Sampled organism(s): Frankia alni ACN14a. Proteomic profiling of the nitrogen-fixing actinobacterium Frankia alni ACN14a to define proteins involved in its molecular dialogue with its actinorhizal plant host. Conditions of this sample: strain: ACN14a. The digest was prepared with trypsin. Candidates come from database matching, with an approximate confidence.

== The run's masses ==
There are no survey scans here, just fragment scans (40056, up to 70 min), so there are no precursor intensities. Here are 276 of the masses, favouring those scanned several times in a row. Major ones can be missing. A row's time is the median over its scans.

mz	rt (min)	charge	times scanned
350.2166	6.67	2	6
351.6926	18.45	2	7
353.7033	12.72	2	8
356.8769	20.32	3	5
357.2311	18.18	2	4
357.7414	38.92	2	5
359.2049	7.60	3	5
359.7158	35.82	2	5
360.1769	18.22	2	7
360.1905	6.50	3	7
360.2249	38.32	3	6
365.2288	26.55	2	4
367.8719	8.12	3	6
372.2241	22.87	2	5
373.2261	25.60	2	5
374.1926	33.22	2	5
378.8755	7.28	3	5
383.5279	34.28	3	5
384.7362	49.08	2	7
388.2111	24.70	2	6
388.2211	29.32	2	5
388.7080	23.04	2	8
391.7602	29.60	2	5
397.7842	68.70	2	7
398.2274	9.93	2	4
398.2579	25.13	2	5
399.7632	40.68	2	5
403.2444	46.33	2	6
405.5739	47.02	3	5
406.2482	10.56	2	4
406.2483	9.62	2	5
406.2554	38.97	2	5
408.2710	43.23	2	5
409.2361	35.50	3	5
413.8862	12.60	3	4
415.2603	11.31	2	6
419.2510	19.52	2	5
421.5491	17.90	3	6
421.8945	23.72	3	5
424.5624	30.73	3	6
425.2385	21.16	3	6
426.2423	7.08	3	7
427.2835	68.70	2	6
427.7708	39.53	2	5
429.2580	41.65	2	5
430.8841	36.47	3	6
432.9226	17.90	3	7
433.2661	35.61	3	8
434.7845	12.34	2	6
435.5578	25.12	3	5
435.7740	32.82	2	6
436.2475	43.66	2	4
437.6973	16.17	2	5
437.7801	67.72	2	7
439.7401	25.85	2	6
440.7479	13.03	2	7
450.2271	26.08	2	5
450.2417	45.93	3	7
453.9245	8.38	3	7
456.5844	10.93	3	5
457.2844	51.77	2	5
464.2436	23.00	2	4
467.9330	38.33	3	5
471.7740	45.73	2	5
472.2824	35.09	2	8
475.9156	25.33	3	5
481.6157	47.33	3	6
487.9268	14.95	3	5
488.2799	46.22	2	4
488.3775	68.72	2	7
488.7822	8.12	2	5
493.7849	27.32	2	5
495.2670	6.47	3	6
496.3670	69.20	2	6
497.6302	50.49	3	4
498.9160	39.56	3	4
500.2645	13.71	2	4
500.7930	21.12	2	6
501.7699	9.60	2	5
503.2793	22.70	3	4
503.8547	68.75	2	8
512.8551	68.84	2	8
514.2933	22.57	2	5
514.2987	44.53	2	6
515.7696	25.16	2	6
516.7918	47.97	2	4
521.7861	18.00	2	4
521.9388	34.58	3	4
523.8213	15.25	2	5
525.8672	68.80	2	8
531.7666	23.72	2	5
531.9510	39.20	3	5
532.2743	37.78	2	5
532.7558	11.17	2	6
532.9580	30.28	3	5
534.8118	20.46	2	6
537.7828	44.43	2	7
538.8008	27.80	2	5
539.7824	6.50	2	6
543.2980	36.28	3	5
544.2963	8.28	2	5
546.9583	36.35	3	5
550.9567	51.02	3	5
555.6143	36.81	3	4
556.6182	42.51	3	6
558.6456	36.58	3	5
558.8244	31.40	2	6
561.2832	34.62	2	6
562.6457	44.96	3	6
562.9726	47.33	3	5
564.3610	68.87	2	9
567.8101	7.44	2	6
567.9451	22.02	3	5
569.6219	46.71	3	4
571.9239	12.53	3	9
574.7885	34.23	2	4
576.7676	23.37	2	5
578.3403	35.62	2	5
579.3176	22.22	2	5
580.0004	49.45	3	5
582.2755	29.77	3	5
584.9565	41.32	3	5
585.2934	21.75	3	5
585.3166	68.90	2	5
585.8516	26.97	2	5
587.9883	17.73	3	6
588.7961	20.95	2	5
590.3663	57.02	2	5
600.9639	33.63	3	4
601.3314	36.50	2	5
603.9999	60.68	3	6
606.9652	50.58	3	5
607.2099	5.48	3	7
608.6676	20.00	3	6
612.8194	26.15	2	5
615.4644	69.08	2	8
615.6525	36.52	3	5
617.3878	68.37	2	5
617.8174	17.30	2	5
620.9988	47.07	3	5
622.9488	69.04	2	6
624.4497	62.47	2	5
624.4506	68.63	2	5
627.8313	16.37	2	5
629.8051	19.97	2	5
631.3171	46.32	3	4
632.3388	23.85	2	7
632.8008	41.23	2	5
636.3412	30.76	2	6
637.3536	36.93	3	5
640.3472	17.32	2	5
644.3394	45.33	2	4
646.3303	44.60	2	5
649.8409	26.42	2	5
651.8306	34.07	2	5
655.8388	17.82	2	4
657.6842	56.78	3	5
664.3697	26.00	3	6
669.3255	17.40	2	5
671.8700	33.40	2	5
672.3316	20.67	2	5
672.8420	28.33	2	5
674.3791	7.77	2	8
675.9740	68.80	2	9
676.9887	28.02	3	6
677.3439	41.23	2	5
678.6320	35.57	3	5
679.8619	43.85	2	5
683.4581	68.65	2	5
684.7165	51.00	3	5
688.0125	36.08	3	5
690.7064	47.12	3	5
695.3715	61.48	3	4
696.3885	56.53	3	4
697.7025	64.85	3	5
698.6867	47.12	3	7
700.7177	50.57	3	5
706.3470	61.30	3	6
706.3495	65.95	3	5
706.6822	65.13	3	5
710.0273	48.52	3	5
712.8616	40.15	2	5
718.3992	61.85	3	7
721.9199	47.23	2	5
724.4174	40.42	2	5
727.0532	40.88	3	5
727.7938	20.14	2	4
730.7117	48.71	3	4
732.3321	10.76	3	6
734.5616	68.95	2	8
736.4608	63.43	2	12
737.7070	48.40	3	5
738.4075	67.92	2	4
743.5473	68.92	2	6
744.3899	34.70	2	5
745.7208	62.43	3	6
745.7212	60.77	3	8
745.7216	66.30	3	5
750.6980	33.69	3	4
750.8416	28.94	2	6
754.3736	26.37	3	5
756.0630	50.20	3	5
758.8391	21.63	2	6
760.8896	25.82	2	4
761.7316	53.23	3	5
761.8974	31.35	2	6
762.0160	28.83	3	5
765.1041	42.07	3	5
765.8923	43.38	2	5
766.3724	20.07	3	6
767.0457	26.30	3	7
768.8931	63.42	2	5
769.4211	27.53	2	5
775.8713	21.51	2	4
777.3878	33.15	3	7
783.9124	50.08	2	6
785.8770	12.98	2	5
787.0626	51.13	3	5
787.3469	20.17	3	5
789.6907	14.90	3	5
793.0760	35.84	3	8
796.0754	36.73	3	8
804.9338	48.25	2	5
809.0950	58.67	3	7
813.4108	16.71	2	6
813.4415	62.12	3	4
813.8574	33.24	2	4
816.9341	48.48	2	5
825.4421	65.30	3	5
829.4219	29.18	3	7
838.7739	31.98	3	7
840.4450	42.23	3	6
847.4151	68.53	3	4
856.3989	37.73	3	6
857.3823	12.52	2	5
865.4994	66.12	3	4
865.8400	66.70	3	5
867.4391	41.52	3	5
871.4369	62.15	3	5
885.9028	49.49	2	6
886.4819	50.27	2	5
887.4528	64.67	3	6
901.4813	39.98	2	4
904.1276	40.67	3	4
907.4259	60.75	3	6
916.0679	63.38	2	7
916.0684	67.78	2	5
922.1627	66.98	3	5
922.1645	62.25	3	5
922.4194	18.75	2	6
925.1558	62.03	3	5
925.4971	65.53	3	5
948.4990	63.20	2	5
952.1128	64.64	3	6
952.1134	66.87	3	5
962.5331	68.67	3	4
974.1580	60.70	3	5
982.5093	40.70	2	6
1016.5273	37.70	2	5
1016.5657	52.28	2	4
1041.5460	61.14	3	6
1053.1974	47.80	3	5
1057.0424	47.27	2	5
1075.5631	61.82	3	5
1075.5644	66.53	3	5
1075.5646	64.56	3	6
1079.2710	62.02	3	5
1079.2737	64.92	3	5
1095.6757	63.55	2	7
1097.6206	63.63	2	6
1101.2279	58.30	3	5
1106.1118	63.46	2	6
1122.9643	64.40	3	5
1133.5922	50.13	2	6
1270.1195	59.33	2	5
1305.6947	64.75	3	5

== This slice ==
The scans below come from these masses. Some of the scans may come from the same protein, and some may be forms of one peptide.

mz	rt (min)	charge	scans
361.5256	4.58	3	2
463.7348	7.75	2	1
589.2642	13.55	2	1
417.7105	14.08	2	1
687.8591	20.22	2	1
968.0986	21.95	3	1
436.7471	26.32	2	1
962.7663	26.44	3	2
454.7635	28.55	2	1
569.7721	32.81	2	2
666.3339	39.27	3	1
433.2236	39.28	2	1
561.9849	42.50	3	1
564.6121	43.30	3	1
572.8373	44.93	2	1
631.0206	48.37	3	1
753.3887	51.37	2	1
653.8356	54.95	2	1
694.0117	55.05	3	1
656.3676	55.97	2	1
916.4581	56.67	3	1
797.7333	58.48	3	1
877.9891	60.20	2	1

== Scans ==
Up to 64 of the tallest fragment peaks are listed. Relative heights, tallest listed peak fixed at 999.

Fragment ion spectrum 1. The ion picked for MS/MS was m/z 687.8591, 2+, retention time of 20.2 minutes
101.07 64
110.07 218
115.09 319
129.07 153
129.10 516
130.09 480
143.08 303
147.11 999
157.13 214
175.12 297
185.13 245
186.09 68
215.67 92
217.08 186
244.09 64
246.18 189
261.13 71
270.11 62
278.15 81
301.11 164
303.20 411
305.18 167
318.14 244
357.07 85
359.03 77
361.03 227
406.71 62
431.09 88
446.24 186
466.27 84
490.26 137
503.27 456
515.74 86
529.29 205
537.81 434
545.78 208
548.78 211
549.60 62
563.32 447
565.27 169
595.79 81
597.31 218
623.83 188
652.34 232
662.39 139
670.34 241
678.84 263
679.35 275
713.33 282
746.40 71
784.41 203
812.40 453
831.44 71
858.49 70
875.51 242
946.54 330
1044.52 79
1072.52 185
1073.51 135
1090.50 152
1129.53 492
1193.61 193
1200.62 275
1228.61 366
First choice: AGGDQAGRVPYGVK [confident, 99%]
From: Dihydroorotate dehydrogenase A (Dihydroorotate oxidase A) (DHOdehase A) (DHODase A) (DHOD A) (FRAAL1902, Q0RPH9)
What each peak is:
a2	101.07
b2	129.07
y1-H2O	129.10
y1-NH3	130.09
y1	147.11
b3	186.09
int. DQ	244.09
y2	246.18
b4	301.11
y3	303.20
int. PYG	318.14
b9^2	406.71
y4	466.27
y10-NH3^2	529.29
y10^2	537.81
y5	563.32
b12^2	565.27
y12^2	623.83
y13^2	652.34
y6	662.39
precursor-H2O^2	678.84
precursor-NH3^2	679.35
b8	713.33
a9	784.41
b9	812.40
y8-NH3	858.49
y8	875.51
y9	946.54
a11	1044.52
b11	1072.52
b12	1129.53
a13	1200.62
b13	1228.61

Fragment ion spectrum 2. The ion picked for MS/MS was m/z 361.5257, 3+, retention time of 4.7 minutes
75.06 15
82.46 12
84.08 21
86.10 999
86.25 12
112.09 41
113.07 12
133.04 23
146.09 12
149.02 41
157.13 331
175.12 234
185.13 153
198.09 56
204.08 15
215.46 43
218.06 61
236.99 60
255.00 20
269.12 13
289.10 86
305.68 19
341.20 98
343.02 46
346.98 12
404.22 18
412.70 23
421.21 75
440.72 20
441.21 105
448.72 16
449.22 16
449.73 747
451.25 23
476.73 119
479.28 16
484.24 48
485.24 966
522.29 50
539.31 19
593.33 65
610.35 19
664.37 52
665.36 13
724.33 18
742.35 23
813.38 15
First choice: LAGC[+57.0215]AAAHRR [confident, 99%]
From: Mycothiol-dependent maleylpyruvate isomerase metal-binding domain-containing protein (FRAAL6831, Q0RAT6)
What each peak is:
L/I immonium	86.10
R-NH3 immonium	112.09
C(cam) immonium	133.04
a2	157.13
y1	175.12
b2	185.13
int. GC[+57.0215]	218.06
int. AGC[+57.0215]	289.10
y5^2	305.68
y6^2	341.20
y7-NH3^2	412.70
y7^2	421.21
y8-NH3^2	441.21
y8^2	449.73
y3-NH3	451.25
y9-NH3^2	476.73
y9^2	485.24
y4-NH3	522.29
y4	539.31
y5-NH3	593.33
y5	610.35
y6-NH3	664.37

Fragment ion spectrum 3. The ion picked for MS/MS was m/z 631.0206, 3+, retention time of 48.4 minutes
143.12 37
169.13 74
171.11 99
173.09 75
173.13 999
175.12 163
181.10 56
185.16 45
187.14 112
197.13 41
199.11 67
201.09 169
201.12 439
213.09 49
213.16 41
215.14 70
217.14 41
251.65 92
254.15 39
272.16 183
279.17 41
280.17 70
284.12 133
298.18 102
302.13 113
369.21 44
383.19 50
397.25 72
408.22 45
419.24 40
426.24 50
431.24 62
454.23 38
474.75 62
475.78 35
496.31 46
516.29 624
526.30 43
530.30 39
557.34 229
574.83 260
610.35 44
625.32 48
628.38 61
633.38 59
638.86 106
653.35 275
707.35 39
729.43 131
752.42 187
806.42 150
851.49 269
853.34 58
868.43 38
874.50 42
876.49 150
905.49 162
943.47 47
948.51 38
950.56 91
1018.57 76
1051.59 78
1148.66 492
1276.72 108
First choice: TVAETLGAPTVVVHPPFR [confident, 99%]
From: Xylose isomerase-like TIM barrel domain-containing protein (FRAAL0969, Q0RS30)
What each peak is:
int. VA-CO	143.12
int. VA	171.11
int. AE-CO	173.09
a2	173.13
y1	175.12
int. PT-H2O	181.10
int. TL-CO	187.14
int. TL-H2O	197.13
int. PT	199.11
int. AE	201.09
b2	201.12
int. TL	215.14
b3-H2O	254.15
b3	272.16
int. PTV-H2O	280.17
int. AET-H2O	284.12
int. PTV	298.18
int. AET	302.13
int. APTV	369.21
b4-H2O	383.19
y3	419.24
int. VHPP	431.24
y8^2	475.78
int. PTVVV	496.31
y4	516.29
y10^2	574.83
y11^2	610.35
int. PTVVVH	633.38
y12^2	638.86
y5	653.35
y6	752.42
y7	851.49
y8	950.56
y10	1148.66
y12	1276.72

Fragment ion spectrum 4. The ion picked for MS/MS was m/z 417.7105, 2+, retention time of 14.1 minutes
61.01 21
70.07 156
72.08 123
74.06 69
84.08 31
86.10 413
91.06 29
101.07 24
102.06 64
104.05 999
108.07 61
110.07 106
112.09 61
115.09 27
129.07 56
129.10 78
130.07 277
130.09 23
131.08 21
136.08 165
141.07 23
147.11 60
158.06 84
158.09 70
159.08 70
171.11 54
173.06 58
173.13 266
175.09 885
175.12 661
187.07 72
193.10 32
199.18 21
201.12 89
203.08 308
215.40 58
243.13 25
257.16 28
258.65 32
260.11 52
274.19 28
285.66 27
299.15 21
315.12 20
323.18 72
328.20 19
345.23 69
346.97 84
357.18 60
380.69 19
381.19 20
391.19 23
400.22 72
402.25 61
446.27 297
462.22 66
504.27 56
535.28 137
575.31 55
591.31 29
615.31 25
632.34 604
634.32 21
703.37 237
First choice: MAGETAVR [confident, 99%]
From: Xylose isomerase-like TIM barrel domain-containing protein (FRAAL0969, Q0RS30)
What each peak is:
V immonium	72.08
T immonium	74.06
int. AG-CO	101.07
E immonium	102.06
M immonium	104.05
R-NH3 immonium	112.09
int. AG	129.07
y1-NH3	158.09
int. GE-CO	159.08
int. AV	171.11
a2	175.09
y1	175.12
int. GE	187.07
b2	203.08
y2-NH3	257.16
b3	260.11
y2	274.19
y3-NH3	328.20
y3	345.23
y4	446.27
y5	575.31
y6-NH3	615.31
y6	632.34
y7	703.37

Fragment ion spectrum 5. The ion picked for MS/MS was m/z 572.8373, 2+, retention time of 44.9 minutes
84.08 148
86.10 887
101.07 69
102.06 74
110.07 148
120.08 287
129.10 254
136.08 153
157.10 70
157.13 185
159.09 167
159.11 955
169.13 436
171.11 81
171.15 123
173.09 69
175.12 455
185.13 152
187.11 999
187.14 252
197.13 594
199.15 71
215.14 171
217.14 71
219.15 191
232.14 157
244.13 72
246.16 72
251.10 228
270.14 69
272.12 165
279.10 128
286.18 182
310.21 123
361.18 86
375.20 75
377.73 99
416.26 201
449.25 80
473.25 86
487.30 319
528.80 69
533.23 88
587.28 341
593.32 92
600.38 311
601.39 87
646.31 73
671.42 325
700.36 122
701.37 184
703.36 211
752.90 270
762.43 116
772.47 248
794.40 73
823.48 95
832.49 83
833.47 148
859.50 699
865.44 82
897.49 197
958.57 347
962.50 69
First choice: SVVSTAIAGAIR [confident, 99%]
From: TetR-family transcriptional regulator (FRAAL2485, Q0RMW2)
What each peak is:
L/I immonium	86.10
int. AI-CO	157.13
a2	159.11
int. VV-CO	171.15
int. TA	173.09
y1	175.12
int. AI	185.13
b2	187.11
int. VV	199.15
b3	286.18
y8-H2O^2	377.73
y4	416.26
y5	487.30
y6	600.38
y7	671.42
y8	772.47
y9	859.50
y10	958.57

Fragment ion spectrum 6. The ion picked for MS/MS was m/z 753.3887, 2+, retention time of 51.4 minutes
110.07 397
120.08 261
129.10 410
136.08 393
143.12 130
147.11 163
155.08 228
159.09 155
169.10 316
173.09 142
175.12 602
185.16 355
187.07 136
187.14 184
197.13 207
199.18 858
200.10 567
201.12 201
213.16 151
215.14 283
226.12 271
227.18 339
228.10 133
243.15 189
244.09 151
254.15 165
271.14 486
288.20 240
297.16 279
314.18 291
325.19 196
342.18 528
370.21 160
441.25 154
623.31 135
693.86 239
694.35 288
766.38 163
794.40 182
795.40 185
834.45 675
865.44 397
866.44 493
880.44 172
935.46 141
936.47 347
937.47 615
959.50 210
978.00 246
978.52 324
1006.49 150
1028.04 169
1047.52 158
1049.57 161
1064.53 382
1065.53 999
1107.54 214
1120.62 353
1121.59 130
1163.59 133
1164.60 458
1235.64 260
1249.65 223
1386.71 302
First choice: AGAAAVQAATAFWNR as its M+1 isotope [confident, 99%]
From: Dihydroorotate dehydrogenase A (Dihydroorotate oxidase A) (DHOdehase A) (DHODase A) (DHOD A) (FRAAL1902, Q0RPH9)
What each peak is:
F immonium	120.08
W immonium	159.09
y1	175.12
b3	200.10
b4	271.14
b5	342.18
int. AAVQ	370.21
b6	441.25
b8-NH3	623.31
b9-NH3	694.35
y6	794.40
b10-NH3	795.40
y7	865.44
b11-NH3	866.44
y8	936.47
y8 M+1	937.47
y9-NH3	1047.52
y9	1064.53
y9 M+1	1065.53
y10	1163.59
y10 M+1	1164.60

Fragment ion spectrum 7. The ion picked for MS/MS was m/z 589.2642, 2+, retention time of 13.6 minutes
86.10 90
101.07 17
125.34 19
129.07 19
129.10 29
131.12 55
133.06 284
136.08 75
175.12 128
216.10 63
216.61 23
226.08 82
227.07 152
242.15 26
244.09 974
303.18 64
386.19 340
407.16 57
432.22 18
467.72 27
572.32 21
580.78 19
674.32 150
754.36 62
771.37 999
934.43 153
First choice: DQYPGGQEQR [confident, 99%]
From: Mycothiol-dependent maleylpyruvate isomerase metal-binding domain-containing protein (FRAAL6831, Q0RAT6)
What each peak is:
Q immonium	101.07
Y immonium	136.08
y1	175.12
a2	216.10
b2-H2O	226.08
b2-NH3	227.07
b2	244.09
y2	303.18
y7^2	386.19
b3	407.16
y3	432.22
y8^2	467.72
y6	674.32
y7	771.37
y8	934.43

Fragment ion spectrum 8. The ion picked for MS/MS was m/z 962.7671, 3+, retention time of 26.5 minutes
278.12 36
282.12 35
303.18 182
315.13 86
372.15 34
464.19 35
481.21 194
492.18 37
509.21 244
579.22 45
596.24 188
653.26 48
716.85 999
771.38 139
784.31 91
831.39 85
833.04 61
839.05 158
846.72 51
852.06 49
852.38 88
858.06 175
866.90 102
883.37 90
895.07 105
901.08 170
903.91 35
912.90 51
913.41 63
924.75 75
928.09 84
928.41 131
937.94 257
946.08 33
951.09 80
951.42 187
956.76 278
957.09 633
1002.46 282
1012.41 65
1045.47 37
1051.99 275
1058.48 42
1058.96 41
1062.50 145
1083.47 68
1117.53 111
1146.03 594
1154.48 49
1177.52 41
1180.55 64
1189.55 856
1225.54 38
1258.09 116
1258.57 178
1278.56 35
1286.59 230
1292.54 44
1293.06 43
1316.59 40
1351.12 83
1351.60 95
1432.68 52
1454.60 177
First choice: NAEGHSGMVEAAAGGDVRDQYPGGQEQR [confident, 99%]
From: Mycothiol-dependent maleylpyruvate isomerase metal-binding domain-containing protein (FRAAL6831, Q0RAT6)
What each peak is:
int. GHS	282.12
y2	303.18
b3	315.13
b4	372.15
a5	481.21
b5-NH3	492.18
b5	509.21
b6-NH3	579.22
b6	596.24
b7	653.26
y12^2	716.85
y7	771.38
b8	784.31
y15^2	831.39
y25^3	858.06
y16^2	866.90
b9	883.37
y26^3	901.08
b19^2	912.90
b19^2 M+1	913.41
y27^3	924.75
y18^2	937.94
precursor-H2O^3	956.76
precursor-NH3^3	957.09
y19^2	1002.46
b10	1012.41
y9-NH3	1045.47
y20^2	1051.99
b21^2	1058.48
y9	1062.50
b11	1083.47
y21^2	1117.53
y22^2	1146.03
b12	1154.48
y10	1177.52
y23-H2O^2	1180.55
y23^2	1189.55
b13	1225.54
y24^2	1258.09
y25^2	1286.59
b26^2	1292.54
y11-NH3	1316.59
y26^2	1351.12
y12	1432.68
b16	1454.60

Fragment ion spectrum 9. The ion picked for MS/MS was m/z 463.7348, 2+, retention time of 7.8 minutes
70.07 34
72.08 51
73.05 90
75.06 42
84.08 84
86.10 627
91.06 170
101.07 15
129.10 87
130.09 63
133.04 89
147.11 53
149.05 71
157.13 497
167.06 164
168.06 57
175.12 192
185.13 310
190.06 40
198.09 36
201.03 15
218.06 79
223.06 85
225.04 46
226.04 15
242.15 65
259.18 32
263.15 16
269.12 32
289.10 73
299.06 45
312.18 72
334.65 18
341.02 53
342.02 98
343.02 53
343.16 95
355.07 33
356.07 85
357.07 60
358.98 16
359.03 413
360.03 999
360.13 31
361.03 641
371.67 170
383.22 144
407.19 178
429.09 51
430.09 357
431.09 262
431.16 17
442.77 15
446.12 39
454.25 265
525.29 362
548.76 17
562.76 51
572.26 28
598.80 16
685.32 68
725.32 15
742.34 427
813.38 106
Relative to scan 2, this peptide measures about 156.10 Da lighter. Recurring here: scan 2's b2 and y1. Moved by the same mass, divided by the ion's charge: that scan's y4 to 383.22 (y3 here), y5 to 454.25 (y4 here), y6^2 to 263.15 (y5^2 here), y7^2 to 343.16 (y6^2 here), y8^2 to 371.67 (y7^2 here).
First choice: LAGC[+57.0215]AAAHR [confident, 99%]
From: Mycothiol-dependent maleylpyruvate isomerase metal-binding domain-containing protein (FRAAL6831, Q0RAT6)
What each peak is:
L/I immonium	86.10
C(cam) immonium	133.04
a2	157.13
y1	175.12
b2	185.13
int. GC[+57.0215]-CO	190.06
int. GC[+57.0215]	218.06
b3	242.15
y5^2	263.15
int. AGC[+57.0215]	289.10
y2	312.18
y6-NH3^2	334.65
y6^2	343.16
int. AGC[+57.0215]A	360.13
y7^2	371.67
y3	383.22
y8^2	407.19
y4	454.25
y5	525.29
y6	685.32
y7-NH3	725.32
y7	742.34
y8	813.38

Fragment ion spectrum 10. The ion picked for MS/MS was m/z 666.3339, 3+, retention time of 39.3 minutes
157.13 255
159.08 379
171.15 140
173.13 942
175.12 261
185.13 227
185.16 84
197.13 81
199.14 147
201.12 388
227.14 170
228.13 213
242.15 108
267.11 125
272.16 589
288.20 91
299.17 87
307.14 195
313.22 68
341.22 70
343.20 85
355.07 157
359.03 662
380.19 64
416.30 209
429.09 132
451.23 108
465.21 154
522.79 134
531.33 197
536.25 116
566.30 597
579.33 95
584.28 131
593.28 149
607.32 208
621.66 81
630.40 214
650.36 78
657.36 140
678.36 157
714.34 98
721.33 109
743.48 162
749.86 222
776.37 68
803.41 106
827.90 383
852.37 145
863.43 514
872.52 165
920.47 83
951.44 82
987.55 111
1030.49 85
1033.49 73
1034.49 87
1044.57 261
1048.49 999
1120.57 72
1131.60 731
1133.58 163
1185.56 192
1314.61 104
First choice: SALAGVALEHPVMNAAGTC[+57.0215]K [confident, 99%]
From: Dihydroorotate dehydrogenase A (Dihydroorotate oxidase A) (DHOdehase A) (DHODase A) (DHOD A) (FRAAL1902, Q0RPH9)
What each peak is:
b2	159.08
int. AGV	228.13
int. LAG	242.15
b3	272.16
int. AGVA	299.17
y2	307.14
int. LAGV	341.22
b4	343.20
int. LEH	380.19
int. ALEH	451.23
y4	465.21
y5	536.25
y11-H2O^2	584.28
y11^2	593.28
y13^2	714.34
y7	721.33
y14^2	749.86
y16^2	827.90
y8	852.37
y17^2	863.43
y9	951.44
y10-H2O	1030.49
y10	1048.49
y11	1185.56
y12	1314.61
Likely co-fragmented peptide: SLSGDELVDKLR (2+), giving y1 175.12, b2 201.12, y2 288.20, y3 416.30, y4 531.33, y5 630.40, y6 743.48, y7 872.52, y8 987.55, y9 1044.57, y10 1131.60

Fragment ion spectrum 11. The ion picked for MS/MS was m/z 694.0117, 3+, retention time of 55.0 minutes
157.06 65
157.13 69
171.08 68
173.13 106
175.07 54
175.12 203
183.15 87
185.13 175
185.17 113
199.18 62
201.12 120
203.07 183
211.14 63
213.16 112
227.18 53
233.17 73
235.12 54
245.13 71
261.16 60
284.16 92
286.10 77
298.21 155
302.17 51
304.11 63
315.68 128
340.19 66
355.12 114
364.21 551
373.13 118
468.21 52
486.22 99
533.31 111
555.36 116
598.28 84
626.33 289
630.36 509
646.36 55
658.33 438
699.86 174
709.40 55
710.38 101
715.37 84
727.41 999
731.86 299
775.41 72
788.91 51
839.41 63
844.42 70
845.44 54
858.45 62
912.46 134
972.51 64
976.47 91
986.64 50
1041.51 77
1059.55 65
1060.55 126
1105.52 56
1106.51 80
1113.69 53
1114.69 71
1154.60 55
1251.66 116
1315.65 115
First choice: no peptide assigned

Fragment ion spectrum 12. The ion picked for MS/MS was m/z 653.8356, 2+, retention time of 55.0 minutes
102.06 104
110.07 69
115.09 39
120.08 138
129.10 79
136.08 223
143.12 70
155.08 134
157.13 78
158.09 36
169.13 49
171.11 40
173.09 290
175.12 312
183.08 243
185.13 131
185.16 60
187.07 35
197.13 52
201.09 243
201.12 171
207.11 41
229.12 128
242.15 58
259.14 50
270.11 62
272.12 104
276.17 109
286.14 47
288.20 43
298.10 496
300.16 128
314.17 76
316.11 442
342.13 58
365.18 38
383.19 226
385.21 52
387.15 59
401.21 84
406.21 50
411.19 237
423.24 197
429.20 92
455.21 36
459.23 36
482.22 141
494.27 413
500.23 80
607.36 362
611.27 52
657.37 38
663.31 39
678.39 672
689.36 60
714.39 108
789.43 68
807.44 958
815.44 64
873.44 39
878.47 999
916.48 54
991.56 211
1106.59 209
First choice: EADLAEALAFTR [confident, 99%]
From: Xylose isomerase-like TIM barrel domain-containing protein (FRAAL0969, Q0RS30)
What each peak is:
a1	102.06
F immonium	120.08
int. LA-CO	157.13
y1-NH3	158.09
a2	173.09
y1	175.12
b2-H2O	183.08
int. LA	185.13
int. AD	187.07
b2	201.09
int. DL-CO	201.12
int. DL	229.12
y2-NH3	259.14
int. AEA	272.12
y2	276.17
b3-H2O	298.10
int. ADL	300.16
int. LAE	314.17
b3	316.11
int. LAEA	385.21
y3-NH3	406.21
b4-H2O	411.19
y3	423.24
b4	429.20
b5-H2O	482.22
y4	494.27
b5	500.23
y5	607.36
b6-H2O	611.27
y6	678.39
y7-H2O	789.43
y7	807.44
y8	878.47
y9	991.56
y10	1106.59

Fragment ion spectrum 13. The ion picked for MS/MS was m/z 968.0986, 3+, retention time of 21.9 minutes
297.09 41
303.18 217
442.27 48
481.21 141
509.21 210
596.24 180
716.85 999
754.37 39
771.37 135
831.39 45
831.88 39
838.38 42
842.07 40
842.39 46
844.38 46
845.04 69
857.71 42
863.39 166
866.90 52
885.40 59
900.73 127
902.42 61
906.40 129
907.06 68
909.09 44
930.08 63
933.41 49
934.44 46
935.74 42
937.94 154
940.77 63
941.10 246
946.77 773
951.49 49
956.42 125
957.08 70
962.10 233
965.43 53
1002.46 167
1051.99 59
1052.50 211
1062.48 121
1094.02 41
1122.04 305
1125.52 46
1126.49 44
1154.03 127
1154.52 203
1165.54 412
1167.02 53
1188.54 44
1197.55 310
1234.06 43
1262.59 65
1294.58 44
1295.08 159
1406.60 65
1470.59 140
Compared with scan 8, the neutral mass is about 15.99 Da heavier. Recurring here: scan 8's y7, y9, y12^2, y15^2, y16^2, y18^2, y19^2 and y20^2. Moved by the same mass, divided by the ion's charge: that scan's b16 to 1470.59, y21^2 to 1125.52, y22^2 to 1154.03, y23^2 to 1197.55, y25^2 to 1294.58.
First choice: NAEGHSGM[+15.9949]VEAAAGGDVRDQYPGGQEQR [confident, 99%]
From: Mycothiol-dependent maleylpyruvate isomerase metal-binding domain-containing protein (FRAAL6831, Q0RAT6)
What each peak is:
y2	303.18
a5	481.21
b5	509.21
b6	596.24
y12^2	716.85
y7	771.37
y15^2	831.39
b18^2	863.39
y16^2	866.90
y17^2	902.42
y26^3	906.40
y27^3	930.08
y8	934.44
y18^2	937.94
precursor-CH4SO^3	946.77
precursor-H2O^3	962.10
y19^2	1002.46
y20^2	1051.99
y9	1062.48
y21^2	1125.52
y22^2	1154.03
y22^2 M+1	1154.52
y23-CH4SO^2	1165.54
y23-H2O^2	1188.54
y23^2	1197.55
y25^2	1294.58
b16	1470.59

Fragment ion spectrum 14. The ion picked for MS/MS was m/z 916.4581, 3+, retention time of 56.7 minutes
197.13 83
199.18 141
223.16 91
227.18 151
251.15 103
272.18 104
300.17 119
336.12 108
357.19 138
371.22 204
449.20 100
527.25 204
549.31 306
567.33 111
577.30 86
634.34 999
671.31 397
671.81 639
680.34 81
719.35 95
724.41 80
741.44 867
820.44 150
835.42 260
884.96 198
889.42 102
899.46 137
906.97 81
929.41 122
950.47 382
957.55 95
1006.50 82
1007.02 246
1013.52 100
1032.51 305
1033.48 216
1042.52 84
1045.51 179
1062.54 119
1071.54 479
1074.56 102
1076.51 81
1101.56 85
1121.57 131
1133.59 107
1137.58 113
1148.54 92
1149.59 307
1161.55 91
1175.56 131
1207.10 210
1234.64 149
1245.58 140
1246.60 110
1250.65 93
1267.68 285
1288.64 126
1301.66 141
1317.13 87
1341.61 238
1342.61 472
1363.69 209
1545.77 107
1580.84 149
First choice: LGYDGVEIMVWTDPVSQDPEALRR as its M+1 isotope [probable, 90%]
From: Xylose isomerase-like TIM barrel domain-containing protein (FRAAL0969, Q0RS30)
What each peak is:
int. PV	197.13
int. GYD	336.12
y6^2	371.22
b4	449.20
int. PVSQD	527.25
int. PEALR	567.33
y10-NH3^2	577.30
y11^2	634.34
y6-NH3	724.41
y6	741.44
y14^2	835.42
y15^2	884.96
y16^2	950.47
y17^2	1007.02
y18-H2O^2	1062.54
y20^2	1149.59
y21^2	1207.10
b11-H2O	1245.58
y11-NH3	1250.65
y11	1267.68
y22^2	1288.64
y23^2	1317.13

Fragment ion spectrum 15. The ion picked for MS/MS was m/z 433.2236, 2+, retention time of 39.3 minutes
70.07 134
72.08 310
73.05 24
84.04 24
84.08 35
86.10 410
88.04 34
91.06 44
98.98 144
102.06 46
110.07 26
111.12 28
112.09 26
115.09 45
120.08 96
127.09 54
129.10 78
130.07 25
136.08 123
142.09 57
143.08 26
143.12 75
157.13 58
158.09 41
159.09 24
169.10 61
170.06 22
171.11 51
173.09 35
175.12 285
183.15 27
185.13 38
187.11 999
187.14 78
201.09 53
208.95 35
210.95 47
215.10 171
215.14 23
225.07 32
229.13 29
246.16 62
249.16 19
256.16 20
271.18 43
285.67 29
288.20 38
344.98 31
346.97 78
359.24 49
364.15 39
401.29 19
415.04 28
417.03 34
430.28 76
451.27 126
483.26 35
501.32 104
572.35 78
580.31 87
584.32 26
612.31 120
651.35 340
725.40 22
First choice: DVAEYLR [confident, 99%]
From: Dihydroorotate dehydrogenase A (Dihydroorotate oxidase A) (DHOdehase A) (DHODase A) (DHOD A) (FRAAL1902, Q0RPH9)
What each peak is:
V immonium	72.08
E-H2O immonium	84.04
L/I immonium	86.10
a1	88.04
E immonium	102.06
R-NH3 immonium	112.09
Y immonium	136.08
int. VA-CO	143.12
y1-NH3	158.09
int. VA	171.11
int. AE-CO	173.09
y1	175.12
a2	187.11
int. AE	201.09
b2	215.10
y2-NH3	271.18
y2	288.20
int. AEY	364.15
y3	451.27
y4	580.31
y5	651.35
Likely co-fragmented peptide: RPSAAELAAALAR (3+), giving y2 246.16, y3 359.24, y4 430.28, b5 483.26, y5 501.32, y6 572.35, b6 612.31, b7 725.40

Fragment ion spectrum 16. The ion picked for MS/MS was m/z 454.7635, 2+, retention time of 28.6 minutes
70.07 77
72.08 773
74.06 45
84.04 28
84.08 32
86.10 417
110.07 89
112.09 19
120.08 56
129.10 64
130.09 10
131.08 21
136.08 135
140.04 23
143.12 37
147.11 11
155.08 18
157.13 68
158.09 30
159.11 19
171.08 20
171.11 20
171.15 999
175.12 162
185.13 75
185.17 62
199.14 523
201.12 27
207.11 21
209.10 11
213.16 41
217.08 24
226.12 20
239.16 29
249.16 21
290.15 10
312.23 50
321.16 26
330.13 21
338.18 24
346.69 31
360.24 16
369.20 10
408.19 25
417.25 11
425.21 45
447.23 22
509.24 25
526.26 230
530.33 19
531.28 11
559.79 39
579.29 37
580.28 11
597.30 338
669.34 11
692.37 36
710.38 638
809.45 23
First choice: VVLATSYR [confident, 99%]
From: Nucleotide phosphorylase (FRAAL1255, Q0RRA4)
What each peak is:
V immonium	72.08
T immonium	74.06
L/I immonium	86.10
R-NH3 immonium	112.09
Y immonium	136.08
int. LA-CO	157.13
y1-NH3	158.09
a2	171.15
y1	175.12
int. LA	185.13
int. VL-CO	185.17
b2	199.14
int. VL	213.16
y5-H2O^2	290.15
b3	312.23
y2-NH3	321.16
y2	338.18
y6-H2O^2	346.69
y3-NH3	408.19
y3	425.21
y4-NH3	509.24
y4	526.26
y5-H2O	579.29
y5	597.30
y6-H2O	692.37
y6	710.38
y7	809.45

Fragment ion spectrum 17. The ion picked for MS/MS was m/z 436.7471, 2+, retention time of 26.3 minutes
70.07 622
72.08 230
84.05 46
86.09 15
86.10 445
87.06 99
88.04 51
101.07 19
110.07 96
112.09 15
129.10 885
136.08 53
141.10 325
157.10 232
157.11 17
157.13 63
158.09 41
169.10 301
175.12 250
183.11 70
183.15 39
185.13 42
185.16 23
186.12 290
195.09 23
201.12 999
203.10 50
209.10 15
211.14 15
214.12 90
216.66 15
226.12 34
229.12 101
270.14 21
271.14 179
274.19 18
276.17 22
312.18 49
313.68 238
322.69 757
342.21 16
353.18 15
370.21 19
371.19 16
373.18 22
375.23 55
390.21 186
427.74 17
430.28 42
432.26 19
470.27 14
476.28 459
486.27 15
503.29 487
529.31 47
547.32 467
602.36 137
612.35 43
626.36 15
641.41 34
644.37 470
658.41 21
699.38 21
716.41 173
First choice: DLPATTVR [probable, 95%]
From: Mycothiol-dependent maleylpyruvate isomerase metal-binding domain-containing protein (FRAAL6831, Q0RAT6)
What each peak is:
P immonium	70.07
V immonium	72.08
L/I immonium	86.10
a1	88.04
R-NH3 immonium	112.09
int. PA-CO	141.10
y1-H2O	157.11
y1-NH3	158.09
int. PA	169.10
y1	175.12
int. LP-CO	183.15
a2	201.12
int. TT	203.10
int. LP	211.14
b2	229.12
int. PAT	270.14
y2	274.19
y6-H2O^2	313.68
y6^2	322.69
int. PATT	371.19
y3	375.23
precursor-H2O^2	427.74
y4	476.28
y5-H2O	529.31
y5	547.32
y6-H2O	626.36
y6	644.37

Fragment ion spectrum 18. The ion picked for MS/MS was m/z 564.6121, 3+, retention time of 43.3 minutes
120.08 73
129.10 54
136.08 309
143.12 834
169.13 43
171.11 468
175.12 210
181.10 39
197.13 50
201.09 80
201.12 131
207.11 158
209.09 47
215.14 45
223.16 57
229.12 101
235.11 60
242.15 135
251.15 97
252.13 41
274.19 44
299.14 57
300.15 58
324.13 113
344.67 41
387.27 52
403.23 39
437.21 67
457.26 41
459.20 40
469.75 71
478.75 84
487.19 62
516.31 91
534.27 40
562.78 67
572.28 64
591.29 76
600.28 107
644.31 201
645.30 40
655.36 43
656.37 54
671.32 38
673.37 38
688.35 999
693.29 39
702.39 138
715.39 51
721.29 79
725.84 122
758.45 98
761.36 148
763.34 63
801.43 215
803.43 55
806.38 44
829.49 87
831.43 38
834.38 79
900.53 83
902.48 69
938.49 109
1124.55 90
First choice: GLAYYGEHLPGMVER [confident, 99%]
From: Dihydroorotate dehydrogenase A (Dihydroorotate oxidase A) (DHOdehase A) (DHODase A) (DHOD A) (FRAAL1902, Q0RPH9)
What each peak is:
Y immonium	136.08
a2	143.12
b2	171.11
y1	175.12
int. VE-CO	201.12
int. AY-CO	207.11
int. HL-CO	223.16
int. VE	229.12
int. AY	235.11
b3	242.15
int. HL	251.15
int. GEH	324.13
y6^2	344.67
y3	403.23
int. GEHL	437.21
y8^2	469.75
int. YGEH	487.19
y4	534.27
y10^2	562.78
y5	591.29
y11^2	644.31
b12^2	645.30
y6-NH3	671.32
y6	688.35
y12^2	725.84
y13^2	761.36
y7	801.43
y8	938.49
y10	1124.55

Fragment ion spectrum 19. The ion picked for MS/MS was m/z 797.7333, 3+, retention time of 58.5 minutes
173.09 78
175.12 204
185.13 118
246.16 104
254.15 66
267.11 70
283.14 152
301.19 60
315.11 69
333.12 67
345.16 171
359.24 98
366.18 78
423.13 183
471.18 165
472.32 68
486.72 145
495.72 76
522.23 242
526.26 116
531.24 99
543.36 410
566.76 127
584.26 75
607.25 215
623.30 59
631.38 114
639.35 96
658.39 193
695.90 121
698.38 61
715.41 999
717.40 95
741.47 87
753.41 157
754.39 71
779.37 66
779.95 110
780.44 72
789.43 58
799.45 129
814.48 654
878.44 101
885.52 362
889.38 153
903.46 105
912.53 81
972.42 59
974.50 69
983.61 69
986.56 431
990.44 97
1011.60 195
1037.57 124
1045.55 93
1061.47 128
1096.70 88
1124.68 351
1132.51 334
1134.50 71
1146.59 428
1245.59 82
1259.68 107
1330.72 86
First choice: IAC[+57.0215]FDPGQTAAIC[+57.0215]TAVGDALLAR [confident, 99%]
From: Dihydroorotate dehydrogenase A (Dihydroorotate oxidase A) (DHOdehase A) (DHODase A) (DHOD A) (FRAAL1902, Q0RPH9)
What each peak is:
int. TA	173.09
y1	175.12
b2	185.13
y2	246.16
int. PGQ	283.14
int. C[+57.0215]TA-H2O	315.11
int. C[+57.0215]TA	333.12
b3	345.16
y3	359.24
int. C[+57.0215]FD	423.13
y4	472.32
int. PGQTAA	526.26
y5	543.36
b5	607.25
y6	658.39
y7-NH3	698.38
y7	715.41
y8	814.48
y9	885.52
b8	889.38
b9-H2O	972.42
y10	986.56
b9	990.44
b10	1061.47
b11	1132.51
y11	1146.59
b12	1245.59
y12	1259.68
y13	1330.72

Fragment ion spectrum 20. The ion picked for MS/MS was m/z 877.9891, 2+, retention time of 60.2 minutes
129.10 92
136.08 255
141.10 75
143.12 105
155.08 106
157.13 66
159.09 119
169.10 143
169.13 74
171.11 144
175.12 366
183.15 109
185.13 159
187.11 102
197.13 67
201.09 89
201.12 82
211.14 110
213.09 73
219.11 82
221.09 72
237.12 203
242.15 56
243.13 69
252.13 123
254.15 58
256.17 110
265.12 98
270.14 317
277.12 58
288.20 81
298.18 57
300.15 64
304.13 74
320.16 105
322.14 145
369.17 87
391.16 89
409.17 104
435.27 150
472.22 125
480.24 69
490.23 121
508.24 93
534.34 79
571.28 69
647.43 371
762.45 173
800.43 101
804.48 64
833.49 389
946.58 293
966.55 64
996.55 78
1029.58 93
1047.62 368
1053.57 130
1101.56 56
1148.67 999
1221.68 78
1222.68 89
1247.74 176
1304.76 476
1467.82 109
First choice: VSTYGVTTLADLVFLR [confident, 99%]
From: Mycothiol-dependent maleylpyruvate isomerase metal-binding domain-containing protein (FRAAL6831, Q0RAT6)
What each peak is:
Y immonium	136.08
int. LA-CO	157.13
b2-H2O	169.10
y1	175.12
int. LA	185.13
b2	187.11
int. VT	201.12
int. YG	221.09
int. TY-CO	237.12
int. TY	265.12
b3-H2O	270.14
y2	288.20
int. LAD	300.15
int. TYG-H2O	304.13
int. YGV	320.16
int. TYG	322.14
int. STYG	409.17
y3	435.27
a5	480.24
b5-H2O	490.23
b5	508.24
y4	534.34
y5	647.43
y6	762.45
y7	833.49
y8	946.58
y9	1047.62
y10	1148.67
y11	1247.74
y12	1304.76
y13	1467.82

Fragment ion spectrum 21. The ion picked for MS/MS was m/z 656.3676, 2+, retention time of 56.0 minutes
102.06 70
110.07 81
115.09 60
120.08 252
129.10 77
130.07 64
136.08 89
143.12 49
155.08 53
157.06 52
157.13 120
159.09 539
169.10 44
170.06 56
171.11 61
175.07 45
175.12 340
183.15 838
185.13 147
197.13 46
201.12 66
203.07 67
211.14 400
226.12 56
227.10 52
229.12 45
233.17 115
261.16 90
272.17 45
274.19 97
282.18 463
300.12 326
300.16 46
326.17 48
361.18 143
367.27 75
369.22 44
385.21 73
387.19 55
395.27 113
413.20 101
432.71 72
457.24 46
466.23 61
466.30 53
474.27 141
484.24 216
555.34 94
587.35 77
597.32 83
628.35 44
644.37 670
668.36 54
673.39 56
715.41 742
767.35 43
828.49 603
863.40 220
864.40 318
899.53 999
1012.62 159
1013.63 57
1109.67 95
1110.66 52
First choice: SDPIALAGILGER [confident, 99%]
From: Xylose isomerase-like TIM barrel domain-containing protein (FRAAL0969, Q0RS30)
What each peak is:
E immonium	102.06
int. GI-CO	143.12
int. IA-CO	157.13
int. GI	171.11
a2	175.07
y1	175.12
int. PI-CO	183.15
int. IA	185.13
b2	203.07
int. PI	211.14
int. PIA	282.18
b3	300.12
int. LGE	300.16
int. DPI	326.17
y3	361.18
a4	385.21
int. PIAL	395.27
b4	413.20
y4-NH3	457.24
b5-H2O	466.23
int. PIALA	466.30
y4	474.27
b5	484.24
y11^2	555.34
y5	587.35
b6	597.32
y6	644.37
b7	668.36
y7	715.41
y8	828.49
y9	899.53
y10	1012.62
y11	1109.67

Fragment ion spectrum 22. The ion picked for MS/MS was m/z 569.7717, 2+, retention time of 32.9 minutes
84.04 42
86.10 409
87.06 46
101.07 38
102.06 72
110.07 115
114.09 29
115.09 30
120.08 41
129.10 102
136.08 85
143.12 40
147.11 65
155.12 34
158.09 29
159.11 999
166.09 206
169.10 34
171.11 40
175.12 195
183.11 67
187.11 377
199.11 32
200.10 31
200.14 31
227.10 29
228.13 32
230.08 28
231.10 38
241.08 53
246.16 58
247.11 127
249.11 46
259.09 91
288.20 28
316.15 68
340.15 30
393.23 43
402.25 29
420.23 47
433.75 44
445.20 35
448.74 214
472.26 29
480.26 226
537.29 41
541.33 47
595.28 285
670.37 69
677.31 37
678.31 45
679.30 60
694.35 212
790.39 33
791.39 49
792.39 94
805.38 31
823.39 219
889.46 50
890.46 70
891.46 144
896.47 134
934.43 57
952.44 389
First choice: SVEEVDSFAR [confident, 99%]
From: Dihydroorotate dehydrogenase A (Dihydroorotate oxidase A) (DHOdehase A) (DHODase A) (DHOD A) (FRAAL1902, Q0RPH9)
What each peak is:
E-H2O immonium	84.04
E immonium	102.06
F immonium	120.08
y1-NH3	158.09
a2	159.11
b2-H2O	169.10
y1	175.12
b2	187.11
int. EE-CO	231.10
int. EE-H2O	241.08
y2	246.16
int. EE	259.09
b3	316.15
y3	393.23
b4	445.20
y4	480.26
y5	595.28
y6	694.35
y7-H2O	805.38
y7	823.39
y8-H2O	934.43
y8	952.44

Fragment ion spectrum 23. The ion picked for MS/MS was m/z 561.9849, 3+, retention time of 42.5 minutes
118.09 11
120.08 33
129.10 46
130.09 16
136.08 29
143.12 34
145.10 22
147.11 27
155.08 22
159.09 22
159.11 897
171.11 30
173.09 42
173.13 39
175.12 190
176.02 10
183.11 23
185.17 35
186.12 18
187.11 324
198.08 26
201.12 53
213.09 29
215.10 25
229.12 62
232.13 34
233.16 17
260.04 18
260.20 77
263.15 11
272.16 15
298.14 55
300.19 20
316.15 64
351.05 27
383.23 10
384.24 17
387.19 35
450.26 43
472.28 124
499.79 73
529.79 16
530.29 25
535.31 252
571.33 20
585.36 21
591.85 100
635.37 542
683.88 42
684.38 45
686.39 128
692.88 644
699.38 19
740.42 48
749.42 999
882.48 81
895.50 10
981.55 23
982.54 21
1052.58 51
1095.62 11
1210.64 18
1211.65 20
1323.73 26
First choice: SVIDSIAVGRPVSVER [confident, 99%]
From: Nucleotide phosphorylase (FRAAL1255, Q0RRA4)
What each peak is:
int. AV-CO	143.12
a2	159.11
int. AV	171.11
int. SI-CO	173.13
y1	175.12
int. SI-H2O	183.11
b2	187.11
int. SI	201.12
int. ID	229.12
int. SIA	272.16
int. IDS-H2O	298.14
b3	300.19
int. IDS	316.15
int. PVSV	383.23
int. AVGR	384.24
int. DSIA	387.19
y8^2	450.26
b10^2	499.79
y10^2	535.31
y11^2	591.85
y12^2	635.37
y13-H2O^2	683.88
y13-H2O^2 M+1	684.38
y6	686.39
y13^2	692.88
y14-H2O^2	740.42
y14^2	749.42
y8-NH3	882.48
y10-NH3	1052.58
b11	1095.62

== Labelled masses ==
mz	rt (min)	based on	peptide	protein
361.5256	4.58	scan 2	LAGC[+57.0215]AAAHRR	Mycothiol-dependent maleylpyruvate isomerase metal-binding domain-containing protein (Q0RAT6)
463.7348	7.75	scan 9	LAGC[+57.0215]AAAHR	Mycothiol-dependent maleylpyruvate isomerase metal-binding domain-containing protein (Q0RAT6)
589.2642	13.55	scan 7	DQYPGGQEQR	Mycothiol-dependent maleylpyruvate isomerase metal-binding domain-containing protein (Q0RAT6)
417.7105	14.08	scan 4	MAGETAVR	Xylose isomerase-like TIM barrel domain-containing protein (Q0RS30)
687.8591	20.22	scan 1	AGGDQAGRVPYGVK	Dihydroorotate dehydrogenase A (Dihydroorotate oxidase A) (DHOdehase A) (DHODase A) (DHOD A) (Q0RPH9)
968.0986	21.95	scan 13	NAEGHSGM[+15.9949]VEAAAGGDVRDQYPGGQEQR	Mycothiol-dependent maleylpyruvate isomerase metal-binding domain-containing protein (Q0RAT6)
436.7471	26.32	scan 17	DLPATTVR	Mycothiol-dependent maleylpyruvate isomerase metal-binding domain-containing protein (Q0RAT6)
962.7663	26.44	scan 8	NAEGHSGMVEAAAGGDVRDQYPGGQEQR	Mycothiol-dependent maleylpyruvate isomerase metal-binding domain-containing protein (Q0RAT6)
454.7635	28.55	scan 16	VVLATSYR	Nucleotide phosphorylase (Q0RRA4)
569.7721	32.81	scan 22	SVEEVDSFAR	Dihydroorotate dehydrogenase A (Dihydroorotate oxidase A) (DHOdehase A) (DHODase A) (DHOD A) (Q0RPH9)
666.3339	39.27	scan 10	SALAGVALEHPVMNAAGTC[+57.0215]K	Dihydroorotate dehydrogenase A (Dihydroorotate oxidase A) (DHOdehase A) (DHODase A) (DHOD A) (Q0RPH9)
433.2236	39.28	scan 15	DVAEYLR	Dihydroorotate dehydrogenase A (Dihydroorotate oxidase A) (DHOdehase A) (DHODase A) (DHOD A) (Q0RPH9)
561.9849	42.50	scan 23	SVIDSIAVGRPVSVER	Nucleotide phosphorylase (Q0RRA4)
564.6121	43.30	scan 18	GLAYYGEHLPGMVER	Dihydroorotate dehydrogenase A (Dihydroorotate oxidase A) (DHOdehase A) (DHODase A) (DHOD A) (Q0RPH9)
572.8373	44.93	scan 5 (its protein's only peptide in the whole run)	SVVSTAIAGAIR	TetR-family transcriptional regulator (Q0RMW2) (rests on one peptide)
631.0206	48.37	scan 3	TVAETLGAPTVVVHPPFR	Xylose isomerase-like TIM barrel domain-containing protein (Q0RS30)
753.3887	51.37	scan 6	AGAAAVQAATAFWNR as its M+1 isotope	Dihydroorotate dehydrogenase A (Dihydroorotate oxidase A) (DHOdehase A) (DHODase A) (DHOD A) (Q0RPH9)
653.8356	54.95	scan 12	EADLAEALAFTR	Xylose isomerase-like TIM barrel domain-containing protein (Q0RS30)
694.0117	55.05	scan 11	unlabelled	-
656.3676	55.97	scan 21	SDPIALAGILGER	Xylose isomerase-like TIM barrel domain-containing protein (Q0RS30)
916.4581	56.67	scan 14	LGYDGVEIMVWTDPVSQDPEALRR as its M+1 isotope	Xylose isomerase-like TIM barrel domain-containing protein (Q0RS30)
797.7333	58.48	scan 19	IAC[+57.0215]FDPGQTAAIC[+57.0215]TAVGDALLAR	Dihydroorotate dehydrogenase A (Dihydroorotate oxidase A) (DHOdehase A) (DHODase A) (DHOD A) (Q0RPH9)
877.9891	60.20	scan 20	VSTYGVTTLADLVFLR	Mycothiol-dependent maleylpyruvate isomerase metal-binding domain-containing protein (Q0RAT6)

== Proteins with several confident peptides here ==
- Scans 1, 6, 10, 15, 18, 19 and 22: 7 peptides of Dihydroorotate dehydrogenase A (Dihydroorotate oxidase A) (DHOdehase A) (DHODase A) (DHOD A) (FRAAL1902, Q0RPH9). These scans cover residues 2-31, 72-86, 139-175 and 269-290 of its 318 residues.
- Scans 2, 7, 8, 9, 13, 17 and 20: 6 peptides of Mycothiol-dependent maleylpyruvate isomerase metal-binding domain-containing protein (FRAAL6831, Q0RAT6). These scans cover residues 38-47, 81-108, 117-124 and 153-168 of its 267 residues.
- Scans 3, 4, 12, 14 and 21: 5 peptides of Xylose isomerase-like TIM barrel domain-containing protein (FRAAL0969, Q0RS30). These scans cover residues 70-93, 130-147, 163-170, 215-227 and 286-297 of its 313 residues.
- Scans 16 and 23: 2 peptides of Nucleotide phosphorylase (FRAAL1255, Q0RRA4). These scans cover residues 24-31 and 155-170 of its 332 residues.